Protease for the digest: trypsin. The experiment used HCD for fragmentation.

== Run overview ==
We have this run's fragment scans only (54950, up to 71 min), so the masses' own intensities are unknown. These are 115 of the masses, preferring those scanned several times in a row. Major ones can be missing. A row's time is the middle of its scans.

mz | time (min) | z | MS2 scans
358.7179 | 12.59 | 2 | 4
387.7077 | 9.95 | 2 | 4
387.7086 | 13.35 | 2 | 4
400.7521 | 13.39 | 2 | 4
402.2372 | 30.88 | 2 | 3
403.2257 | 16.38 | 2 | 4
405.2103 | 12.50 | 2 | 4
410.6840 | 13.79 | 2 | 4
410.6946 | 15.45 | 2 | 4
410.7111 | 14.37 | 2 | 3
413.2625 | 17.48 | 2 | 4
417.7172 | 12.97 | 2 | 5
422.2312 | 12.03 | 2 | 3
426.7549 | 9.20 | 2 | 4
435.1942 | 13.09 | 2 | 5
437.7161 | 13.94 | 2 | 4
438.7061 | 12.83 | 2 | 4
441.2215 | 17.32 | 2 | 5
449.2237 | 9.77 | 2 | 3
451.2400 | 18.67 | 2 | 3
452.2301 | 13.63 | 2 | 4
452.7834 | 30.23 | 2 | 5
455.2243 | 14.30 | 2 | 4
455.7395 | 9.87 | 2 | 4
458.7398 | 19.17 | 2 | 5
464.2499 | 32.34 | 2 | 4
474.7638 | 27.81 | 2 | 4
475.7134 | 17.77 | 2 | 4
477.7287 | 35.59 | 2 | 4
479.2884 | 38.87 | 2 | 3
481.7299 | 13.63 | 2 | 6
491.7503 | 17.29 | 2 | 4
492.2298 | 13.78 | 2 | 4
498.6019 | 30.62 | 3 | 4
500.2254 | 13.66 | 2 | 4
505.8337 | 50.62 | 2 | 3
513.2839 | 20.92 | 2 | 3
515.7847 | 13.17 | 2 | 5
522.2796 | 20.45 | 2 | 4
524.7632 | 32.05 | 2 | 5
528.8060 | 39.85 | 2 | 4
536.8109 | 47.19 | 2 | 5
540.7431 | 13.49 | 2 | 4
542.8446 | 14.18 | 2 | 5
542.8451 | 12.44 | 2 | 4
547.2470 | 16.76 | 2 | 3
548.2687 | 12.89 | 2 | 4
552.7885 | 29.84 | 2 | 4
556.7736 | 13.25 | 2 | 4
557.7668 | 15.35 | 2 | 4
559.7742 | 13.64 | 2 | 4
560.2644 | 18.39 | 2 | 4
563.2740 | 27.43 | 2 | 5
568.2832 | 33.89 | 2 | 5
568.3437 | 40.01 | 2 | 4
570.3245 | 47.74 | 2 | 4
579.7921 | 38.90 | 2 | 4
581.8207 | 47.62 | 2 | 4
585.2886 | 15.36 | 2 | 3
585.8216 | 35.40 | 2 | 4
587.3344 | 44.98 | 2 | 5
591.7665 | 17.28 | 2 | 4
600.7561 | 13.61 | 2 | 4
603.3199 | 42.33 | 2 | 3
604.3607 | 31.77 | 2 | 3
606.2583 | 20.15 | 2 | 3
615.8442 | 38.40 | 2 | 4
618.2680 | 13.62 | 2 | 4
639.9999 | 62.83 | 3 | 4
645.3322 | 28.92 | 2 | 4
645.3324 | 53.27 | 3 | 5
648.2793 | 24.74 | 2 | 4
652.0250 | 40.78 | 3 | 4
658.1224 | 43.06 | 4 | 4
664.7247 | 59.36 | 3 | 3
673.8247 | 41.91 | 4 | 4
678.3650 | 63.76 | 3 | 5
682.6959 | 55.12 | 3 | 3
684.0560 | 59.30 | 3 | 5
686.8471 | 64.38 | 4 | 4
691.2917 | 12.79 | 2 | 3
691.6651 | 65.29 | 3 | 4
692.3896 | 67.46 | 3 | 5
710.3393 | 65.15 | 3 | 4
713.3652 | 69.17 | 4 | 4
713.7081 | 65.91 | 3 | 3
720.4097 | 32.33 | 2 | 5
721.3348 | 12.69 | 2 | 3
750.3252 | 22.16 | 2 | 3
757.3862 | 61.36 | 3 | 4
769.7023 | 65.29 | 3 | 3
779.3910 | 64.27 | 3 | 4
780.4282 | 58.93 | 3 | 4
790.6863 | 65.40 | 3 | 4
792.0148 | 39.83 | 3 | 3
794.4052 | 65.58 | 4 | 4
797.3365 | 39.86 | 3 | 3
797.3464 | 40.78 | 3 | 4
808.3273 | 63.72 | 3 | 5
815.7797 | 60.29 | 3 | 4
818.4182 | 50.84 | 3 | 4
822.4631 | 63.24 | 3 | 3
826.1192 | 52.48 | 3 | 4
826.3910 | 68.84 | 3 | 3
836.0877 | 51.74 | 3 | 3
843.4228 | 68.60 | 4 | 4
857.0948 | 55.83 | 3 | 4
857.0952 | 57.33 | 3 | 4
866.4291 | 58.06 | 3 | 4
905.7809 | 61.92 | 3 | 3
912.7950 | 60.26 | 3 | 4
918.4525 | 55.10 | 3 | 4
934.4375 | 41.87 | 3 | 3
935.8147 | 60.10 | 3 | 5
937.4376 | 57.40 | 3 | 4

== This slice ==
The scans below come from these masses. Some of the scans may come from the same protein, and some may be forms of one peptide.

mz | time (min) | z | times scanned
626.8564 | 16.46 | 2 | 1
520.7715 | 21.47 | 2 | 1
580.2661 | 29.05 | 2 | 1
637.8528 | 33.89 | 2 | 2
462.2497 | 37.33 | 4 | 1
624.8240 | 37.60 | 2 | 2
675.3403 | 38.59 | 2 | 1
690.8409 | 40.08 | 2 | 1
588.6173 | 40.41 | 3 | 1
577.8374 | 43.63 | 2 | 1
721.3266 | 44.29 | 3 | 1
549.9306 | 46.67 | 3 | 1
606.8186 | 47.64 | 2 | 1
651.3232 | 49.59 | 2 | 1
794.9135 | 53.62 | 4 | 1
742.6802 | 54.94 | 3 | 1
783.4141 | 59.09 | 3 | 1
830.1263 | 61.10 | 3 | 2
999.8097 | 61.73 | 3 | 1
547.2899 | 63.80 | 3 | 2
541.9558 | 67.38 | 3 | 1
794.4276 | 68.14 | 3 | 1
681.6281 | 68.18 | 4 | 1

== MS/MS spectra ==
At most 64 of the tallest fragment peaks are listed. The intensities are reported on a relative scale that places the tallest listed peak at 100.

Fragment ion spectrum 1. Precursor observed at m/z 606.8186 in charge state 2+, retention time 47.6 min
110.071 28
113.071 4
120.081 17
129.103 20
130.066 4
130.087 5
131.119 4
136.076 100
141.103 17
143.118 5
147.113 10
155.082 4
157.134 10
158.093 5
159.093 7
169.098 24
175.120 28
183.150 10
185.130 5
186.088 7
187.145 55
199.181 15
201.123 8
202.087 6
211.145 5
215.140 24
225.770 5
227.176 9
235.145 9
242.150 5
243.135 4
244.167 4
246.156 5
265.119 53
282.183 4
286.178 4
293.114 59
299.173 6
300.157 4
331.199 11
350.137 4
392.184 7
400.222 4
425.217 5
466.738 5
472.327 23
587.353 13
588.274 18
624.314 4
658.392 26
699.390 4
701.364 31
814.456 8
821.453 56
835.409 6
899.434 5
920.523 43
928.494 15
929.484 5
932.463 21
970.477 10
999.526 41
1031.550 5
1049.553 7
Call: YEVYADLLAR
Confidence: 99%
Lower-ranked matches: none
Ions assigned: 136.076 = imm Y | 157.134 = int(LA-CO) | 158.093 = y1-NH3 | 175.120 = y1 | 185.130 = int(LA) | 199.181 = int(LL-CO) | 227.176 = int(LL) | 246.156 = y2 | 265.119 = a2 | 293.114 = b2 | 300.157 = int(ADL) | 350.137 = int(YAD) | 392.184 = b3 | 472.327 = y4 | 587.353 = y5 | 658.392 = y6 | 821.453 = y7 | 920.523 = y8 | 1031.550 = y9-H2O
Apparently also in the isolation window: TLANILYSYR (2+, m/z 607.33): 215.140 = b2 | 286.178 = b3 | 400.222 = b4 | 425.217 = y3 | 701.364 = y5 | 928.494 = y7 | 999.526 = y8

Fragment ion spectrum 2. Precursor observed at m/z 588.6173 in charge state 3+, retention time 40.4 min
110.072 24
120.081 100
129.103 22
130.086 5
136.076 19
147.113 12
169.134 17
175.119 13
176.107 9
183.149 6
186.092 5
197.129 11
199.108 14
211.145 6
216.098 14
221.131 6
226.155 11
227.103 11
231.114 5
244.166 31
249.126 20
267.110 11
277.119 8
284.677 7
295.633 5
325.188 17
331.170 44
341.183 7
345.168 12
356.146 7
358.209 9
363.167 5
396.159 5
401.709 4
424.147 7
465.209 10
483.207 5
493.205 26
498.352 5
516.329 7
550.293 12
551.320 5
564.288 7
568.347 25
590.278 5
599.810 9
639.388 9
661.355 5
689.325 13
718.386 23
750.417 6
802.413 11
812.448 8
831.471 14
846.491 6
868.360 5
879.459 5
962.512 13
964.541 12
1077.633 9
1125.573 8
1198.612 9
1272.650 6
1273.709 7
Call: FESQFYMISDVNKR
Confidence: 99%
Lower-ranked matches: none
Ions assigned: 120.081 = imm F | 136.076 = imm Y | 175.119 = y1 | 249.126 = a2 | 277.119 = b2 | 363.167 = int(SQF) | 516.329 = y4 | 718.386 = y6 | 831.471 = y7 | 962.512 = y8 | 1125.573 = y9 | 1272.650 = y10

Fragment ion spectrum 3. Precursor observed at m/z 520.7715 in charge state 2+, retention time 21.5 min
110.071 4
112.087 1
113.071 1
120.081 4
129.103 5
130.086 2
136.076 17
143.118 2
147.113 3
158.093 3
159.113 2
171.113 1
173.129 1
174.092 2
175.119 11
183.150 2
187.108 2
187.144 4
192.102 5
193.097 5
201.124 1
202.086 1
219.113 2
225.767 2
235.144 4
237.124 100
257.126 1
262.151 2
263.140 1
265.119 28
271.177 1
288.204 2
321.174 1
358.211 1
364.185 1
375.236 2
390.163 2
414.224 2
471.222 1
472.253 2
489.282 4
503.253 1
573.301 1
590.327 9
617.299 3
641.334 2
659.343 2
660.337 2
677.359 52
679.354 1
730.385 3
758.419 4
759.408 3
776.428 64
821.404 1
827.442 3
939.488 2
Call: TYVSTNSLR
Confidence: 99%
Lower-ranked matches: none
Ions assigned: 112.087 = imm R-NH3 | 136.076 = imm Y | 158.093 = y1-NH3 | 159.113 = int(VS-CO) | 173.129 = int(SL-CO) | 175.119 = y1 | 187.108 = int(VS) | 201.124 = int(SL) | 235.144 = int(YV-CO) | 237.124 = a2 | 263.140 = int(YV) | 265.119 = b2 | 271.177 = y2-NH3 | 288.204 = y2 | 358.211 = y3-NH3 | 364.185 = b3 | 375.236 = y3 | 390.163 = int(STNS) | 472.253 = y4-NH3 | 489.282 = y4 | 573.301 = y5-NH3 | 590.327 = y5 | 659.343 = y6-H2O | 660.337 = y6-NH3 | 677.359 = y6 | 758.419 = y7-H2O | 759.408 = y7-NH3 | 776.428 = y7 | 939.488 = y8

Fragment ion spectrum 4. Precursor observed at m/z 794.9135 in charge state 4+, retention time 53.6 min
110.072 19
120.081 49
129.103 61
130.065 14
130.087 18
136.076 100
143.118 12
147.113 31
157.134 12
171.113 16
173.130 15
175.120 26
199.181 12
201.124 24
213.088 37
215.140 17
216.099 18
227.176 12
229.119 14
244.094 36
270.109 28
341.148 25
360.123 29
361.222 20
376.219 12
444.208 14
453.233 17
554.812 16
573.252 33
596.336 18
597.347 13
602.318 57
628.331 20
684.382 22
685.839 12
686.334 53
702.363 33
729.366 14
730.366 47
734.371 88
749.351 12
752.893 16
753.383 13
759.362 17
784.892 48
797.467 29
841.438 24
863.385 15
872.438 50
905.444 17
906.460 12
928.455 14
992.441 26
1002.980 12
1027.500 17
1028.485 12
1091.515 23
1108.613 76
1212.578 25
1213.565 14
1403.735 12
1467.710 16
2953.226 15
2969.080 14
Call: unassigned

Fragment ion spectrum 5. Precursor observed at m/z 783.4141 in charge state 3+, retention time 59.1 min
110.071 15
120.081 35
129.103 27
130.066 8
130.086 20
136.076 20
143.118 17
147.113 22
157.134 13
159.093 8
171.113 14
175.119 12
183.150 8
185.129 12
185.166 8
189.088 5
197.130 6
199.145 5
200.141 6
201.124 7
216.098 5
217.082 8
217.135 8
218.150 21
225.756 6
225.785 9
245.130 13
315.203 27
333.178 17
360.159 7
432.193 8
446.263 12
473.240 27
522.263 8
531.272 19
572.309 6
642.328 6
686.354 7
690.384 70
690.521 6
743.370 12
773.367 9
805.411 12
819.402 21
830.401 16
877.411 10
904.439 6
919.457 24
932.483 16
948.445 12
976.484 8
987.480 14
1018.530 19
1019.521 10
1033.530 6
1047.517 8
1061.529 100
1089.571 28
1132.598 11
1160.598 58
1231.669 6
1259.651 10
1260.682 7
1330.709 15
Call: IATFRDDIEVVAVNDPFIDAK
Confidence: 90%
Lower-ranked matches: none
Ions assigned: 120.081 = imm F | 129.103 = y1-H2O | 130.086 = y1-NH3 | 143.118 = int(VA-CO) | 147.113 = y1 | 157.134 = a2 | 171.113 = int(VA) | 185.129 = b2 | 199.145 = int(VV) | 200.141 = y2-H2O | 201.124 = y2-NH3 | 217.135 = int(PF-CO) | 218.150 = y2 | 245.130 = int(PF) | 333.178 = y3 | 360.159 = int(DPF) | 446.263 = y4 | 473.240 = int(DPFI) | 522.263 = b9-H2O^2+ | 531.272 = b9^2+ | 690.384 = y6 | 805.411 = y7 | 819.402 = b7 | 919.457 = y8 | 932.483 = b8 | 1018.530 = y9 | 1033.530 = a9 | 1061.529 = b9 | 1089.571 = y10 | 1132.598 = a10 | 1160.598 = b10 | 1330.709 = b12

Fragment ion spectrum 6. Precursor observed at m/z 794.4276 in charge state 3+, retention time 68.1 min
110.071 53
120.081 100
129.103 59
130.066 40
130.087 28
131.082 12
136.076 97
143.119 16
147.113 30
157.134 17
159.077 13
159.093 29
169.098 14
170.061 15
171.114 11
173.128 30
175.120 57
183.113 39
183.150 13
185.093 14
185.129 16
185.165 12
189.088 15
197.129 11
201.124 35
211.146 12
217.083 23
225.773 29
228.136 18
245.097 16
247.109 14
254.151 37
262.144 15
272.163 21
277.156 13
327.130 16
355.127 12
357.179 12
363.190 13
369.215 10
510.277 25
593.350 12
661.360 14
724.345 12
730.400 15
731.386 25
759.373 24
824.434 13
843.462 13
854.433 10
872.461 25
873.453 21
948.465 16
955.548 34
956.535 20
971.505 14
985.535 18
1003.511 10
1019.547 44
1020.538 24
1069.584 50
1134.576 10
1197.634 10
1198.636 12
Call: SPLAFNEIIYTLPM[Oxidation]LSVLTDK
Confidence: 90%
Lower-ranked matches: none
Ions assigned: 120.081 = imm F | 129.103 = y1-H2O | 130.087 = y1-NH3 | 136.076 = imm Y | 147.113 = y1 | 185.093 = b2 | 262.144 = y2 | 357.179 = int(NEI) | 363.190 = y3 | 369.215 = b4 | 510.277 = y9^2+ | 759.373 = b7 | 854.433 = b8-H2O | 872.461 = b8 | 955.548 = y9-CH4SO | 985.535 = b9 | 1019.547 = y9

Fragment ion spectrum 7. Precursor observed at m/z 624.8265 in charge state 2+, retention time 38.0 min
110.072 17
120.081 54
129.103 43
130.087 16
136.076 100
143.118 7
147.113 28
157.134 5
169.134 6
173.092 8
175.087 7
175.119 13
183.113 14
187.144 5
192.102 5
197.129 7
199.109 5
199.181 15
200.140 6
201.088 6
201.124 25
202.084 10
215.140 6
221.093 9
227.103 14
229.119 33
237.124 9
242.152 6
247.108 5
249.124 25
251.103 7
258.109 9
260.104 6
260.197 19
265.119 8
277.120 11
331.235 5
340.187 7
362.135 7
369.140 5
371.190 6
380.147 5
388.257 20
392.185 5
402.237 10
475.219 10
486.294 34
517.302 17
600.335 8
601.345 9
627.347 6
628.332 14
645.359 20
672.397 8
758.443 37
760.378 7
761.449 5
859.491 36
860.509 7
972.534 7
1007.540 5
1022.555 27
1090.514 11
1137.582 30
Call: FESNVSVPEIK
Confidence: 80%
Lower-ranked matches: something unlisted, 20%
Ions assigned: 120.081 = imm F | 129.103 = y1-H2O | 130.087 = y1-NH3 | 147.113 = y1 | 249.124 = a2 | 260.197 = y2 | 277.120 = b2 | 340.187 = int(PEI) | 486.294 = y4 | 672.397 = y6 | 972.534 = y9

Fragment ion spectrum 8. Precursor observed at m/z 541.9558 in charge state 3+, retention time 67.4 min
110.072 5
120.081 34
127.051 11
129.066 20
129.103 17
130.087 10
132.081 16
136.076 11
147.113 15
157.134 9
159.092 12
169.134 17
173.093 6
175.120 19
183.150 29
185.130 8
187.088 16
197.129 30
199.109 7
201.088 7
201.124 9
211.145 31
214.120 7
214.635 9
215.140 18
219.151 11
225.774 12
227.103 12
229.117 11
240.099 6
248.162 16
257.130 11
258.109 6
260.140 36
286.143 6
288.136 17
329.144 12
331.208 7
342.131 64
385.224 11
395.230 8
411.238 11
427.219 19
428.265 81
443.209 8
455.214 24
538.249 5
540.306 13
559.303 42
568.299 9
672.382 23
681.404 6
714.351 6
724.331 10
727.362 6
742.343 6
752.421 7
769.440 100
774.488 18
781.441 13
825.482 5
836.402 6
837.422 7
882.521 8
Call: TWPEDILPLMPVGR
Confidence: 99%
Lower-ranked matches: none
Ions assigned: 159.092 = imm W | 175.120 = y1 | 214.635 = y4^2+ | 260.140 = a2 | 288.136 = b2 | 331.208 = y3 | 342.131 = int(PED) | 385.224 = y7^2+ | 411.238 = y4-NH3 | 428.265 = y4 | 455.214 = int(PEDI) | 559.303 = y5 | 568.299 = int(PEDIL) | 672.382 = y6 | 714.351 = a6 | 724.331 = b6-H2O | 742.343 = b6 | 752.421 = y7-NH3 | 769.440 = y7 | 837.422 = b7-H2O | 882.521 = y8

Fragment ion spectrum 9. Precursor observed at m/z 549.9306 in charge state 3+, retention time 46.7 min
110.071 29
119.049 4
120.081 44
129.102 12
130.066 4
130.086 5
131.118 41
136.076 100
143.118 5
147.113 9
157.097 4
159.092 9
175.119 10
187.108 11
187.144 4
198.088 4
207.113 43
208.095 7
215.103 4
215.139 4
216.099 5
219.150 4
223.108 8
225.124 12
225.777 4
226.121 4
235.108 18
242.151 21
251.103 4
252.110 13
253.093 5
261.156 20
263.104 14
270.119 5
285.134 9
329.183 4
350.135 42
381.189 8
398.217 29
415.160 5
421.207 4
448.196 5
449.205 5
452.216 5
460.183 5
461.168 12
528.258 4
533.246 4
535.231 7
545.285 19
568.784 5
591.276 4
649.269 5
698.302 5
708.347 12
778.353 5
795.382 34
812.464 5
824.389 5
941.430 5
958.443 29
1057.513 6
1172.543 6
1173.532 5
Call: LQSFDVYSYFHNK
Confidence: 99%
Lower-ranked matches: none
Ions assigned: 110.071 = imm H | 120.081 = imm F | 129.102 = y1-H2O | 130.086 = y1-NH3 | 136.076 = imm Y | 147.113 = y1 | 187.108 = int(DV-CO) | 198.088 = int(QS-H2O) | 207.113 = int(SF-CO) | 215.103 = int(DV) | 216.099 = int(QS) | 223.108 = int(YS-CO) | 225.124 = b2-NH3 | 235.108 = int(SF) | 242.151 = b2 | 251.103 = int(YS) | 252.110 = int(HN) | 261.156 = y2 | 263.104 = int(FD) | 285.134 = int(FH) | 329.183 = b3 | 350.135 = int(SFD) | 381.189 = y3-NH3 | 398.217 = y3 | 448.196 = int(YFH) | 449.205 = int(SFDV) | 528.258 = y4-NH3 | 535.231 = int(SYFH) | 545.285 = y4 | 591.276 = b5 | 708.347 = y5 | 778.353 = y6-NH3 | 795.382 = y6 | 958.443 = y7 | 1057.513 = y8 | 1172.543 = y9

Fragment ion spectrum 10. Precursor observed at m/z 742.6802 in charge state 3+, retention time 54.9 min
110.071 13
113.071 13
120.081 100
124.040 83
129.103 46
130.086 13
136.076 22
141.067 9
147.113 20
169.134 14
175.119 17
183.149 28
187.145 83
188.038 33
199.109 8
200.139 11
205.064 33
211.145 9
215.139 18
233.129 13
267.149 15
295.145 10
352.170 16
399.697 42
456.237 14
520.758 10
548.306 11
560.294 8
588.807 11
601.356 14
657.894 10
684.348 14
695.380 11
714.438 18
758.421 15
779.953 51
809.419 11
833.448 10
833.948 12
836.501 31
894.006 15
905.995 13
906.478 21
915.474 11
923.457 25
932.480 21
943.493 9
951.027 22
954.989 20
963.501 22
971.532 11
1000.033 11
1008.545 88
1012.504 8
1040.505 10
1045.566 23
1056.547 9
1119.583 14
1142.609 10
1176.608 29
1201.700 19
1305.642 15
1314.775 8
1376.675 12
Call: GM[Oxidation]FGFFFAEGPVNNFSDAKK
Confidence: 99%
Lower-ranked matches: none
Ions assigned: 120.081 = imm F | 129.103 = y1-H2O | 130.086 = y1-NH3 | 141.067 = b2-CH4SO | 147.113 = y1 | 205.064 = b2 | 548.306 = y5 | 560.294 = y10^2+ | 588.807 = y11^2+ | 695.380 = y6 | 809.419 = y7 | 923.457 = y8 | 1119.583 = y10 | 1176.608 = y11 | 1305.642 = y12 | 1376.675 = y13

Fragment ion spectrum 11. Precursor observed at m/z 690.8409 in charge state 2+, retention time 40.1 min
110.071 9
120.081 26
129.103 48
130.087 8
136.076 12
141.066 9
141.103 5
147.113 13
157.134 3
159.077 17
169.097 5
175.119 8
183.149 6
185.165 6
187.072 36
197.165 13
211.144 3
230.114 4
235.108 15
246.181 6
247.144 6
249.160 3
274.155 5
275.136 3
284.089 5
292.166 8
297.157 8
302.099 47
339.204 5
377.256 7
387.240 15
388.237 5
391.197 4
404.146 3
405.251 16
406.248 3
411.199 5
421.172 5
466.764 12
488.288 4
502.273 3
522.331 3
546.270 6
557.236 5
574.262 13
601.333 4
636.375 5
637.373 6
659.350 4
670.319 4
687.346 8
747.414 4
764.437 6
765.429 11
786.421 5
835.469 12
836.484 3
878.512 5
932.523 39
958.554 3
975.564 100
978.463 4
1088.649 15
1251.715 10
Call: GEDFPAQNYIVK
Confidence: 99%
Lower-ranked matches: none
Ions assigned: 120.081 = imm F | 129.103 = y1-H2O | 130.087 = y1-NH3 | 136.076 = imm Y | 147.113 = y1 | 159.077 = a2 | 187.072 = b2 | 246.181 = y2 | 284.089 = b3-H2O | 297.157 = int(PAQ) | 302.099 = b3 | 391.197 = int(NYI) | 411.199 = int(PAQN) | 466.764 = y8^2+ | 522.331 = y4 | 574.262 = int(PAQNY) | 636.375 = y5 | 687.346 = int(PAQNYI) | 764.437 = y6 | 835.469 = y7 | 932.523 = y8

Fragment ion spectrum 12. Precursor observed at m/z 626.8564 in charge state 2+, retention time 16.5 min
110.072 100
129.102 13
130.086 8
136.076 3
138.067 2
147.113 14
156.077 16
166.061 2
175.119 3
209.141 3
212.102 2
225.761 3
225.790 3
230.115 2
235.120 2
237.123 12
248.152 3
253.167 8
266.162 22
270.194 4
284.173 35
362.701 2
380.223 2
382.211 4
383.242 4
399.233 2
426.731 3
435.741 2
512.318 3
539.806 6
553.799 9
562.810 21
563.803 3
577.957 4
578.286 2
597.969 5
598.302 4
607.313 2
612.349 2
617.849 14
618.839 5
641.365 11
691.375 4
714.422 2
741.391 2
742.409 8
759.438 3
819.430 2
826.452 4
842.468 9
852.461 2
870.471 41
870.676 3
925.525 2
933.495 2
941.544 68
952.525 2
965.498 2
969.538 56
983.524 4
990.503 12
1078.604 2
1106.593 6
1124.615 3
Call: LREIETQVHK
Confidence: 99%
Lower-ranked matches: none
Ions assigned: 110.072 = imm H | 129.102 = y1-H2O | 130.086 = y1-NH3 | 147.113 = y1 | 212.102 = int(TQ-H2O) | 230.115 = int(TQ) | 253.167 = b2-NH3 | 266.162 = y2-H2O | 270.194 = b2 | 284.173 = y2 | 362.701 = b6-H2O^2+ | 382.211 = b3-NH3 | 383.242 = y3 | 399.233 = b3 | 426.731 = b7-H2O^2+ | 435.741 = b7^2+ | 512.318 = b4 | 553.799 = b9^2+ | 612.349 = y5 | 617.849 = p-H2O^2+ | 641.365 = b5 | 714.422 = a6 | 741.391 = y6 | 742.409 = b6 | 852.461 = b7-H2O | 870.471 = b7 | 941.544 = a8 | 952.525 = b8-NH3 | 965.498 = y8-H2O | 969.538 = b8 | 983.524 = y8 | 1078.604 = a9 | 1106.593 = b9

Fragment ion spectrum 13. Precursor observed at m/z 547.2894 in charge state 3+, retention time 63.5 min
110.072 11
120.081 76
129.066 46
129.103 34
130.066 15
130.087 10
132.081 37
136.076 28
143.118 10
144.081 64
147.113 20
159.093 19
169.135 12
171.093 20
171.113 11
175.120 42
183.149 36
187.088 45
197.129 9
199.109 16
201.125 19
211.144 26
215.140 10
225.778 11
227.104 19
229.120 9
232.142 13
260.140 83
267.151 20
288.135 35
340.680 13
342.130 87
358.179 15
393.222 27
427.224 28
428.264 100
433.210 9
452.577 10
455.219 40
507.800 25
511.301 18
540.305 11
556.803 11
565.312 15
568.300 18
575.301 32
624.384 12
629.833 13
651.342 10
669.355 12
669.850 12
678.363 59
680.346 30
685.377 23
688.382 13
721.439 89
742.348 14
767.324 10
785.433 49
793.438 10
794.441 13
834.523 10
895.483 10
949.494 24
Compared with scan 8, this peptide measures about 16.00 Da heavier. The peaks in common include scan 8's b2, b6, y1 and y4. Moved by the same mass, divided by the ion's charge: that scan's y5 to 575.301, y6 to 688.382, y7 to 785.433, y7^2+ to 393.222.
Call: TWPEDILPLM[Oxidation]PVGR
Confidence: 99%
Lower-ranked matches: none
Ions assigned: 159.093 = imm W | 175.120 = y1 | 232.142 = y2 | 260.140 = a2 | 288.135 = b2 | 342.130 = int(PED) | 358.179 = int(PLM[Oxidation]) | 393.222 = y7^2+ | 428.264 = y4 | 455.219 = int(PEDI) | 511.301 = y5-CH4SO | 568.300 = int(PEDIL) | 575.301 = y5 | 624.384 = y6-CH4SO | 688.382 = y6 | 721.439 = y7-CH4SO | 742.348 = b6 | 785.433 = y7 | 834.523 = y8-CH4SO

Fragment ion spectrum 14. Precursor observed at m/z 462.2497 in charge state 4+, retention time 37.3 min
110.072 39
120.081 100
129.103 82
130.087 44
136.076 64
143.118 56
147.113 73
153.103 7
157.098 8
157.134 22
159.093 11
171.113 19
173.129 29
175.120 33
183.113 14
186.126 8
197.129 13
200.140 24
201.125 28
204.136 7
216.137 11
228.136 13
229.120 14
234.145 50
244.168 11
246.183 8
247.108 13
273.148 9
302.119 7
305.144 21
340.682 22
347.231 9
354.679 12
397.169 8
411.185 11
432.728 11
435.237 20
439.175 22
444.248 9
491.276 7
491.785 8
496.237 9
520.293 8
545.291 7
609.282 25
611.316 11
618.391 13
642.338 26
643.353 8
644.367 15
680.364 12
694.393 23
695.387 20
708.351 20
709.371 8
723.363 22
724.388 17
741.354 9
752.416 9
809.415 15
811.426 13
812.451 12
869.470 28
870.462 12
Call: PGM[Oxidation]HIGVVGLGGLGHMAVK
Confidence: 50%
Lower-ranked matches: P[Oxidation]GMHIGVVGLGGLGHMAVK, 45%
The doubt is over which residue is modified.
Ions assigned (first sequence): 110.072 = imm H | 129.103 = y1-H2O | 130.087 = y1-NH3 | 147.113 = y1 | 228.136 = int(GLG) | 246.183 = y2 | 302.119 = b3 | 305.144 = b6^2+ | 354.679 = b7^2+ | 397.169 = int(GHMA) | 411.185 = a4 | 432.728 = b9^2+ | 435.237 = y9^2+ | 439.175 = b4 | 491.785 = y10^2+ | 520.293 = y11^2+ | 609.282 = b6 | 642.338 = y6 | 708.351 = b7 | 812.451 = y8 | 869.470 = y9

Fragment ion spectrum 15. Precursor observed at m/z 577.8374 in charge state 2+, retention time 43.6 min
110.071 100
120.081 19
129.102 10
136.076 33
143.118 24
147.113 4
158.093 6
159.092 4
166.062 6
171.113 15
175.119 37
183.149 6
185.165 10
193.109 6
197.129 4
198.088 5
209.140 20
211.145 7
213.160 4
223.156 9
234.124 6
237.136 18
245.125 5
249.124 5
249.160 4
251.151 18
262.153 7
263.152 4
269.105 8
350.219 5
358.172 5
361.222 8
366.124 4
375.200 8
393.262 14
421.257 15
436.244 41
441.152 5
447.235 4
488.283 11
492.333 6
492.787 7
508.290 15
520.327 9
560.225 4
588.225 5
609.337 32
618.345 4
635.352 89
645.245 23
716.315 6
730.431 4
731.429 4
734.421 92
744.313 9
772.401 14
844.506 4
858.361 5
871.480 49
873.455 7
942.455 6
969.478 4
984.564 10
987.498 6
Call: GLLHVFLAER
Confidence: 99%
Lower-ranked matches: none
Ions assigned: 110.071 = imm H | 120.081 = imm F | 143.118 = a2 | 158.093 = y1-NH3 | 171.113 = b2 | 175.119 = y1 | 209.140 = int(HV-CO) | 223.156 = int(LH-CO) | 237.136 = int(HV) | 251.151 = int(LH) | 350.219 = int(LHV) | 358.172 = y3-NH3 | 375.200 = y3 | 393.262 = a4 | 421.257 = b4 | 436.244 = y7^2+ | 488.283 = y4 | 492.333 = a5 | 492.787 = y8^2+ | 520.327 = b5 | 635.352 = y5 | 734.421 = y6 | 871.480 = y7 | 984.564 = y8
Apparently also in the isolation window: HMDGFGVNTYTFVSR (3+, m/z 577.60): 262.153 = y2 | 269.105 = b2 | 361.222 = y3 | 508.290 = y4 | 588.225 = b5 | 609.337 = y5 | 645.245 = b6 | 744.313 = b7 | 772.401 = y6 | 858.361 = b8 | 987.498 = y8

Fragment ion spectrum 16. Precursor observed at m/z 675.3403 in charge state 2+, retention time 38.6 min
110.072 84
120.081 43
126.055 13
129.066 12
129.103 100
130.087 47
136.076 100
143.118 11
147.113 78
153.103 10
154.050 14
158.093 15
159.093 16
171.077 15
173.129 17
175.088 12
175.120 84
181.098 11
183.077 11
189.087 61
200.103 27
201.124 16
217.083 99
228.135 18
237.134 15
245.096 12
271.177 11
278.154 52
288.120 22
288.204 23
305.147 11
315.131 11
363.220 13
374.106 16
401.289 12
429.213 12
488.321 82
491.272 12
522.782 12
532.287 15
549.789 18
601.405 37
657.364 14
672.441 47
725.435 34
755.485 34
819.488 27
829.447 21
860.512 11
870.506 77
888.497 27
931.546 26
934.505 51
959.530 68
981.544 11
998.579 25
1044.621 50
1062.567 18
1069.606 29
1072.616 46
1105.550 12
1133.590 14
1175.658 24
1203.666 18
Call: SEAQDM[Oxidation]AISILR
Confidence: 99%
Lower-ranked matches: none
Ions assigned: 158.093 = y1-NH3 | 175.120 = y1 | 189.087 = a2 | 217.083 = b2 | 271.177 = y2-NH3 | 288.120 = b3 | 288.204 = y2 | 315.131 = int(AQD) | 401.289 = y3 | 488.321 = y4 | 522.782 = y9-H2O^2+ | 601.405 = y5 | 672.441 = y6 | 755.485 = y7-CH4SO | 870.506 = y8-CH4SO | 934.505 = y8 | 1062.567 = y9 | 1069.606 = y10-CH4SO

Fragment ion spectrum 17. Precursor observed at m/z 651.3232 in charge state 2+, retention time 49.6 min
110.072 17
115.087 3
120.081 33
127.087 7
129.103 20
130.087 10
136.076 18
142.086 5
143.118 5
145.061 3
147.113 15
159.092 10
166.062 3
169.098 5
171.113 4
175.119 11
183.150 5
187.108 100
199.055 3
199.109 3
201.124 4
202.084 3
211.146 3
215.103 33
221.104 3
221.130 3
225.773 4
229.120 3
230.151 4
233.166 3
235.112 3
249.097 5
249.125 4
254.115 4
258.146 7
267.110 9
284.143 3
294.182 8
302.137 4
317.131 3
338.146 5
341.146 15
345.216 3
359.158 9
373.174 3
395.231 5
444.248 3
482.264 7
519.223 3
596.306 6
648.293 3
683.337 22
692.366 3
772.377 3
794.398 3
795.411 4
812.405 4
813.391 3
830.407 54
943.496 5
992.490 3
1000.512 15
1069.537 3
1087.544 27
Call: DVSGIFSNSTFK
Confidence: 99%
Lower-ranked matches: none
Ions assigned: 120.081 = imm F | 129.103 = y1-H2O | 130.087 = y1-NH3 | 143.118 = int(GI-CO) | 145.061 = int(SG) | 147.113 = y1 | 171.113 = int(GI) | 187.108 = a2 | 202.084 = int(SN) | 215.103 = b2 | 221.130 = int(TF-CO) | 249.125 = int(TF) | 258.146 = int(SGI) | 294.182 = y2 | 302.137 = b3 | 341.146 = b4-H2O | 359.158 = b4 | 395.231 = y3 | 482.264 = y4 | 596.306 = y5 | 683.337 = y6 | 812.405 = y7-H2O | 830.407 = y7 | 943.496 = y8 | 1000.512 = y9 | 1069.537 = y10-H2O | 1087.544 = y10

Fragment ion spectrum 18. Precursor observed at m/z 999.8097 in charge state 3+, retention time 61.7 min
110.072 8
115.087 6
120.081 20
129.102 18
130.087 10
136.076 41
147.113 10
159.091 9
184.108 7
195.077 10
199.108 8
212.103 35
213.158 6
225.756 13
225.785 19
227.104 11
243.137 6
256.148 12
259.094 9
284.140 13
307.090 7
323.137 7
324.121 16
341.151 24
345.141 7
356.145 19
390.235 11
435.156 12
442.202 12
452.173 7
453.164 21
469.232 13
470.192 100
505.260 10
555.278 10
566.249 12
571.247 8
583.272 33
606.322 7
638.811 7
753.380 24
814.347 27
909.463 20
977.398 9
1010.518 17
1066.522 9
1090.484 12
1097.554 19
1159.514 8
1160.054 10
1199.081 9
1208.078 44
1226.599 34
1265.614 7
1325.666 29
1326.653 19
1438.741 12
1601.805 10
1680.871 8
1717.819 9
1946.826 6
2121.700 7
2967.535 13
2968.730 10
Call: NPEEIPWGETGADYIVESTGVFTDKDK
Confidence: 99%
Lower-ranked matches: none
Ions assigned: 120.081 = imm F | 129.102 = y1-H2O | 130.087 = y1-NH3 | 136.076 = imm Y | 147.113 = y1 | 159.091 = imm W | 184.108 = a2 | 195.077 = b2-NH3 | 199.108 = int(PE-CO) | 212.103 = b2 | 213.158 = int(IV) | 227.104 = int(PE) | 243.137 = int(EI) | 259.094 = int(EE) | 284.140 = int(PW) | 323.137 = b3-H2O | 324.121 = b3-NH3 | 341.151 = b3 | 345.141 = int(GETG) | 356.145 = int(PEE) | 390.235 = y3 | 452.173 = b4-H2O | 453.164 = b4-NH3 | 469.232 = int(PEEI) | 470.192 = b4 | 505.260 = y4 | 555.278 = a5 | 566.249 = b5-NH3 | 583.272 = b5 | 753.380 = y6 | 909.463 = y8 | 1010.518 = y9 | 1066.522 = y20^2+ | 1097.554 = y10 | 1199.081 = y22-H2O^2+ | 1208.078 = y22^2+ | 1226.599 = y11 | 1325.666 = y12 | 1438.741 = y13 | 1601.805 = y14

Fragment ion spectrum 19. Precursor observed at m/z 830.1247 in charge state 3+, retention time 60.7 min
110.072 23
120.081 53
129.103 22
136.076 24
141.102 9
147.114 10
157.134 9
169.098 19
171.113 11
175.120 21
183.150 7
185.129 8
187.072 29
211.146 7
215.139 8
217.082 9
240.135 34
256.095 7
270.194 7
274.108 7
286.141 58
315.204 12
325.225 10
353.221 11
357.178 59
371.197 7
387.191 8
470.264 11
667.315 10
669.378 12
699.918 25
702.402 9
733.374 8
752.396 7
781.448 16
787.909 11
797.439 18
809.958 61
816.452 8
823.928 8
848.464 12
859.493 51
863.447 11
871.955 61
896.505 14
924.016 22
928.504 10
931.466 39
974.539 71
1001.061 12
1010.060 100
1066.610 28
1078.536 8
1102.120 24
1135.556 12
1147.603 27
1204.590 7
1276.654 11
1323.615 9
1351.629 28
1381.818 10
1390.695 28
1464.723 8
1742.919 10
Call: DAVAIATEVGYPVVVRPSYVLGGR
Confidence: 99%
Lower-ranked matches: none
Ions assigned: 136.076 = imm Y | 157.134 = int(AI-CO) | 171.113 = int(AV) | 175.120 = y1 | 185.129 = int(AI) | 187.072 = b2 | 286.141 = b3 | 357.178 = b4 | 387.191 = int(TEVG) | 470.264 = b5 | 699.918 = y13^2+ | 781.448 = y14^2+ | 809.958 = y15^2+ | 848.464 = y8 | 859.493 = y16^2+ | 924.016 = y17^2+ | 974.539 = y18^2+ | 1001.061 = y19-H2O^2+ | 1010.060 = y19^2+ | 1066.610 = y20^2+ | 1102.120 = y21^2+

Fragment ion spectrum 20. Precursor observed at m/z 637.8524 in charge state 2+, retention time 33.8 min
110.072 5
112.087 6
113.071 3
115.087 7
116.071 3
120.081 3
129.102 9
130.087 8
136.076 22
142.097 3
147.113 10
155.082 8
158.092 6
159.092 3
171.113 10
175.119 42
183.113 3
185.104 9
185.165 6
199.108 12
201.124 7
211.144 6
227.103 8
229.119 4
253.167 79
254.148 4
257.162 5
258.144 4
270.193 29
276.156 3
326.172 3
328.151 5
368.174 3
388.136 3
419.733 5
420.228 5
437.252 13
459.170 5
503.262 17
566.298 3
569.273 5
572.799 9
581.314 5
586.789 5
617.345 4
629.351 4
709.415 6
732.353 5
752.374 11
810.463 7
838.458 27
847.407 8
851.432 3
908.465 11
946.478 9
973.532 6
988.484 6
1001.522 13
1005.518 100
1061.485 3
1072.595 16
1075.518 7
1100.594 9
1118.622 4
Call: LRPGVWEYVR
Confidence: 99%
Lower-ranked matches: none
Ions assigned: 112.087 = imm R-NH3 | 136.076 = imm Y | 155.082 = int(PG) | 158.092 = y1-NH3 | 159.092 = imm W | 175.119 = y1 | 253.167 = b2-NH3 | 257.162 = y2-NH3 | 270.193 = b2 | 368.174 = y5-NH3^2+ | 419.733 = b7^2+ | 420.228 = y3-NH3 | 437.252 = y3 | 503.262 = y8^2+ | 566.298 = y4 | 569.273 = int(PGVWE) | 572.799 = y9-NH3^2+ | 581.314 = y9^2+ | 709.415 = b6 | 752.374 = y5 | 810.463 = a7 | 838.458 = b7 | 908.465 = y7 | 973.532 = a8 | 988.484 = y8-NH3 | 1001.522 = b8 | 1005.518 = y8 | 1072.595 = a9 | 1100.594 = b9

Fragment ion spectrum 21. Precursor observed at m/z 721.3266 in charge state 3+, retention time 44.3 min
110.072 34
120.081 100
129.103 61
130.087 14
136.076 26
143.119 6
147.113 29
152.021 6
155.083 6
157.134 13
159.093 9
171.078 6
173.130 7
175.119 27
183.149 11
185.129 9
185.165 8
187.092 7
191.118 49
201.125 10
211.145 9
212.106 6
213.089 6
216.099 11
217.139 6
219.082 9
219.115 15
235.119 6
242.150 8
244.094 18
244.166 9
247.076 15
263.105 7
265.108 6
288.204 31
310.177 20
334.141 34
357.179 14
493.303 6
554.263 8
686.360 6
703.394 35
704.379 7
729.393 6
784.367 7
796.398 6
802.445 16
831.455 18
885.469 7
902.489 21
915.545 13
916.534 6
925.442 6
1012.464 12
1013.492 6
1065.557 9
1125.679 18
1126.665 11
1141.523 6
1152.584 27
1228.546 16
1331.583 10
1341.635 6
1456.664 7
Call: AFDMIQDLSESENKEDYK
Confidence: 99%
Lower-ranked matches: none
Ions assigned: 120.081 = imm F | 129.103 = y1-H2O | 130.087 = y1-NH3 | 136.076 = imm Y | 147.113 = y1 | 191.118 = a2 | 219.115 = b2 | 310.177 = y2 | 334.141 = b3 | 357.179 = int(IQD) | 796.398 = y6 | 925.442 = y7 | 1012.464 = y8 | 1141.523 = y9 | 1228.546 = y10 | 1341.635 = y11 | 1456.664 = y12

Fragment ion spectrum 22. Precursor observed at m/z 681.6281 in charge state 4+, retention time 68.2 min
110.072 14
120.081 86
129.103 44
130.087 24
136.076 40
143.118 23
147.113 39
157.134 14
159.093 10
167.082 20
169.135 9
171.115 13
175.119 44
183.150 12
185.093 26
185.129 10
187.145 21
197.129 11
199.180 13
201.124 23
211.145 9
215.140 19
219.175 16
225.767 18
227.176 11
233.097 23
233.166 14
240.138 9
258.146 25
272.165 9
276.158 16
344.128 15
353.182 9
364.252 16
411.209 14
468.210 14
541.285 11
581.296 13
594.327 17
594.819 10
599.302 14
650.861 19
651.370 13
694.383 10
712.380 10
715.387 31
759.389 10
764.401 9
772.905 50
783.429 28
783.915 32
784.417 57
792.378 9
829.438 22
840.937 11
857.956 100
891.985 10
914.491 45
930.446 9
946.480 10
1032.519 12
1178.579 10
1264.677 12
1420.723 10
Call: ELQDIIAILGLDELSEEDRLLVAR
Confidence: 99%
Lower-ranked matches: none
Ions assigned: 175.119 = y1 | 215.140 = a2 | 353.182 = b3-H2O | 364.252 = y6^2+ | 468.210 = b4-H2O | 581.296 = b5-H2O | 594.327 = y10^2+ | 599.302 = b5 | 650.861 = y11^2+ | 694.383 = b6-H2O | 712.380 = b6 | 715.387 = y12^2+ | 764.401 = y13-NH3^2+ | 772.905 = y13^2+ | 783.429 = b7 | 829.438 = y14^2+ | 857.956 = y15^2+ | 914.491 = y16^2+

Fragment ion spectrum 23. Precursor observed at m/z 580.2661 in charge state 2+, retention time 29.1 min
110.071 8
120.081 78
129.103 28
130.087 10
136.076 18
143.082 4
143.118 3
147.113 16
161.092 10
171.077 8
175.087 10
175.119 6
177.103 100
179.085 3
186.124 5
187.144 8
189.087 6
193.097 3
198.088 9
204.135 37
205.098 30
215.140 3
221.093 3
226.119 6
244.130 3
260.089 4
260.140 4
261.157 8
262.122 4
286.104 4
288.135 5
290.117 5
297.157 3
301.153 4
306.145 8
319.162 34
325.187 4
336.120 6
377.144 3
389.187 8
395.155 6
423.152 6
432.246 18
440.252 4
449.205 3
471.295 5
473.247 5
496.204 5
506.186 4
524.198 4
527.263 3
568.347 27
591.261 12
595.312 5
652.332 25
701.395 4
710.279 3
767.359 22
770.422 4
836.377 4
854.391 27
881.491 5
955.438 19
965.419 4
Call: GFTSDGYIDGK
Confidence: 99%
Lower-ranked matches: none
Ions assigned: 120.081 = imm F | 129.103 = y1-H2O | 130.087 = y1-NH3 | 136.076 = imm Y | 147.113 = y1 | 161.092 = int(TS-CO) | 171.077 = int(TS-H2O) | 177.103 = a2 | 186.124 = y2-H2O | 189.087 = int(TS) | 193.097 = int(GY-CO) | 204.135 = y2 | 205.098 = b2 | 221.093 = int(GY) | 260.089 = int(SDG) | 288.135 = b3-H2O | 301.153 = y3-H2O | 306.145 = b3 | 319.162 = y3 | 336.120 = int(DGY) | 423.152 = int(SDGY) | 432.246 = y4 | 449.205 = int(DGYI) | 595.312 = y5 | 652.332 = y6 | 710.279 = b7-H2O | 767.359 = y7 | 836.377 = y8-H2O | 854.391 = y8 | 955.438 = y9

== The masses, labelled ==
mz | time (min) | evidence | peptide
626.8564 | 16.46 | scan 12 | LREIETQVHK
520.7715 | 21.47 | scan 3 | TYVSTNSLR
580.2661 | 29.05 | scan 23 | GFTSDGYIDGK
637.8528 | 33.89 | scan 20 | LRPGVWEYVR
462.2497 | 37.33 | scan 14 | PGM[Oxidation]HIGVVGLGGLGHMAVK (site uncertain)
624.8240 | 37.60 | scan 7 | FESNVSVPEIK (uncertain)
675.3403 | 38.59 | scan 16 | SEAQDM[Oxidation]AISILR
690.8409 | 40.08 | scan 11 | GEDFPAQNYIVK
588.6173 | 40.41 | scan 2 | FESQFYMISDVNKR
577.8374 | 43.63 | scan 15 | GLLHVFLAER
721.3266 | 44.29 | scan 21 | AFDMIQDLSESENKEDYK
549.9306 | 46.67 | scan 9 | LQSFDVYSYFHNK
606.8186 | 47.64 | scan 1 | YEVYADLLAR
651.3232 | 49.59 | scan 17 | DVSGIFSNSTFK
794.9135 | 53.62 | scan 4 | unassigned
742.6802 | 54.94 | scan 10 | GM[Oxidation]FGFFFAEGPVNNFSDAKK
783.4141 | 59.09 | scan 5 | IATFRDDIEVVAVNDPFIDAK
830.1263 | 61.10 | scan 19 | DAVAIATEVGYPVVVRPSYVLGGR
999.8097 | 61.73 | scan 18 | NPEEIPWGETGADYIVESTGVFTDKDK
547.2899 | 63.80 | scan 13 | TWPEDILPLM[Oxidation]PVGR
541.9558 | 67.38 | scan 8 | TWPEDILPLMPVGR
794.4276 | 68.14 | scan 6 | SPLAFNEIIYTLPM[Oxidation]LSVLTDK
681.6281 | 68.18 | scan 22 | ELQDIIAILGLDELSEEDRLLVAR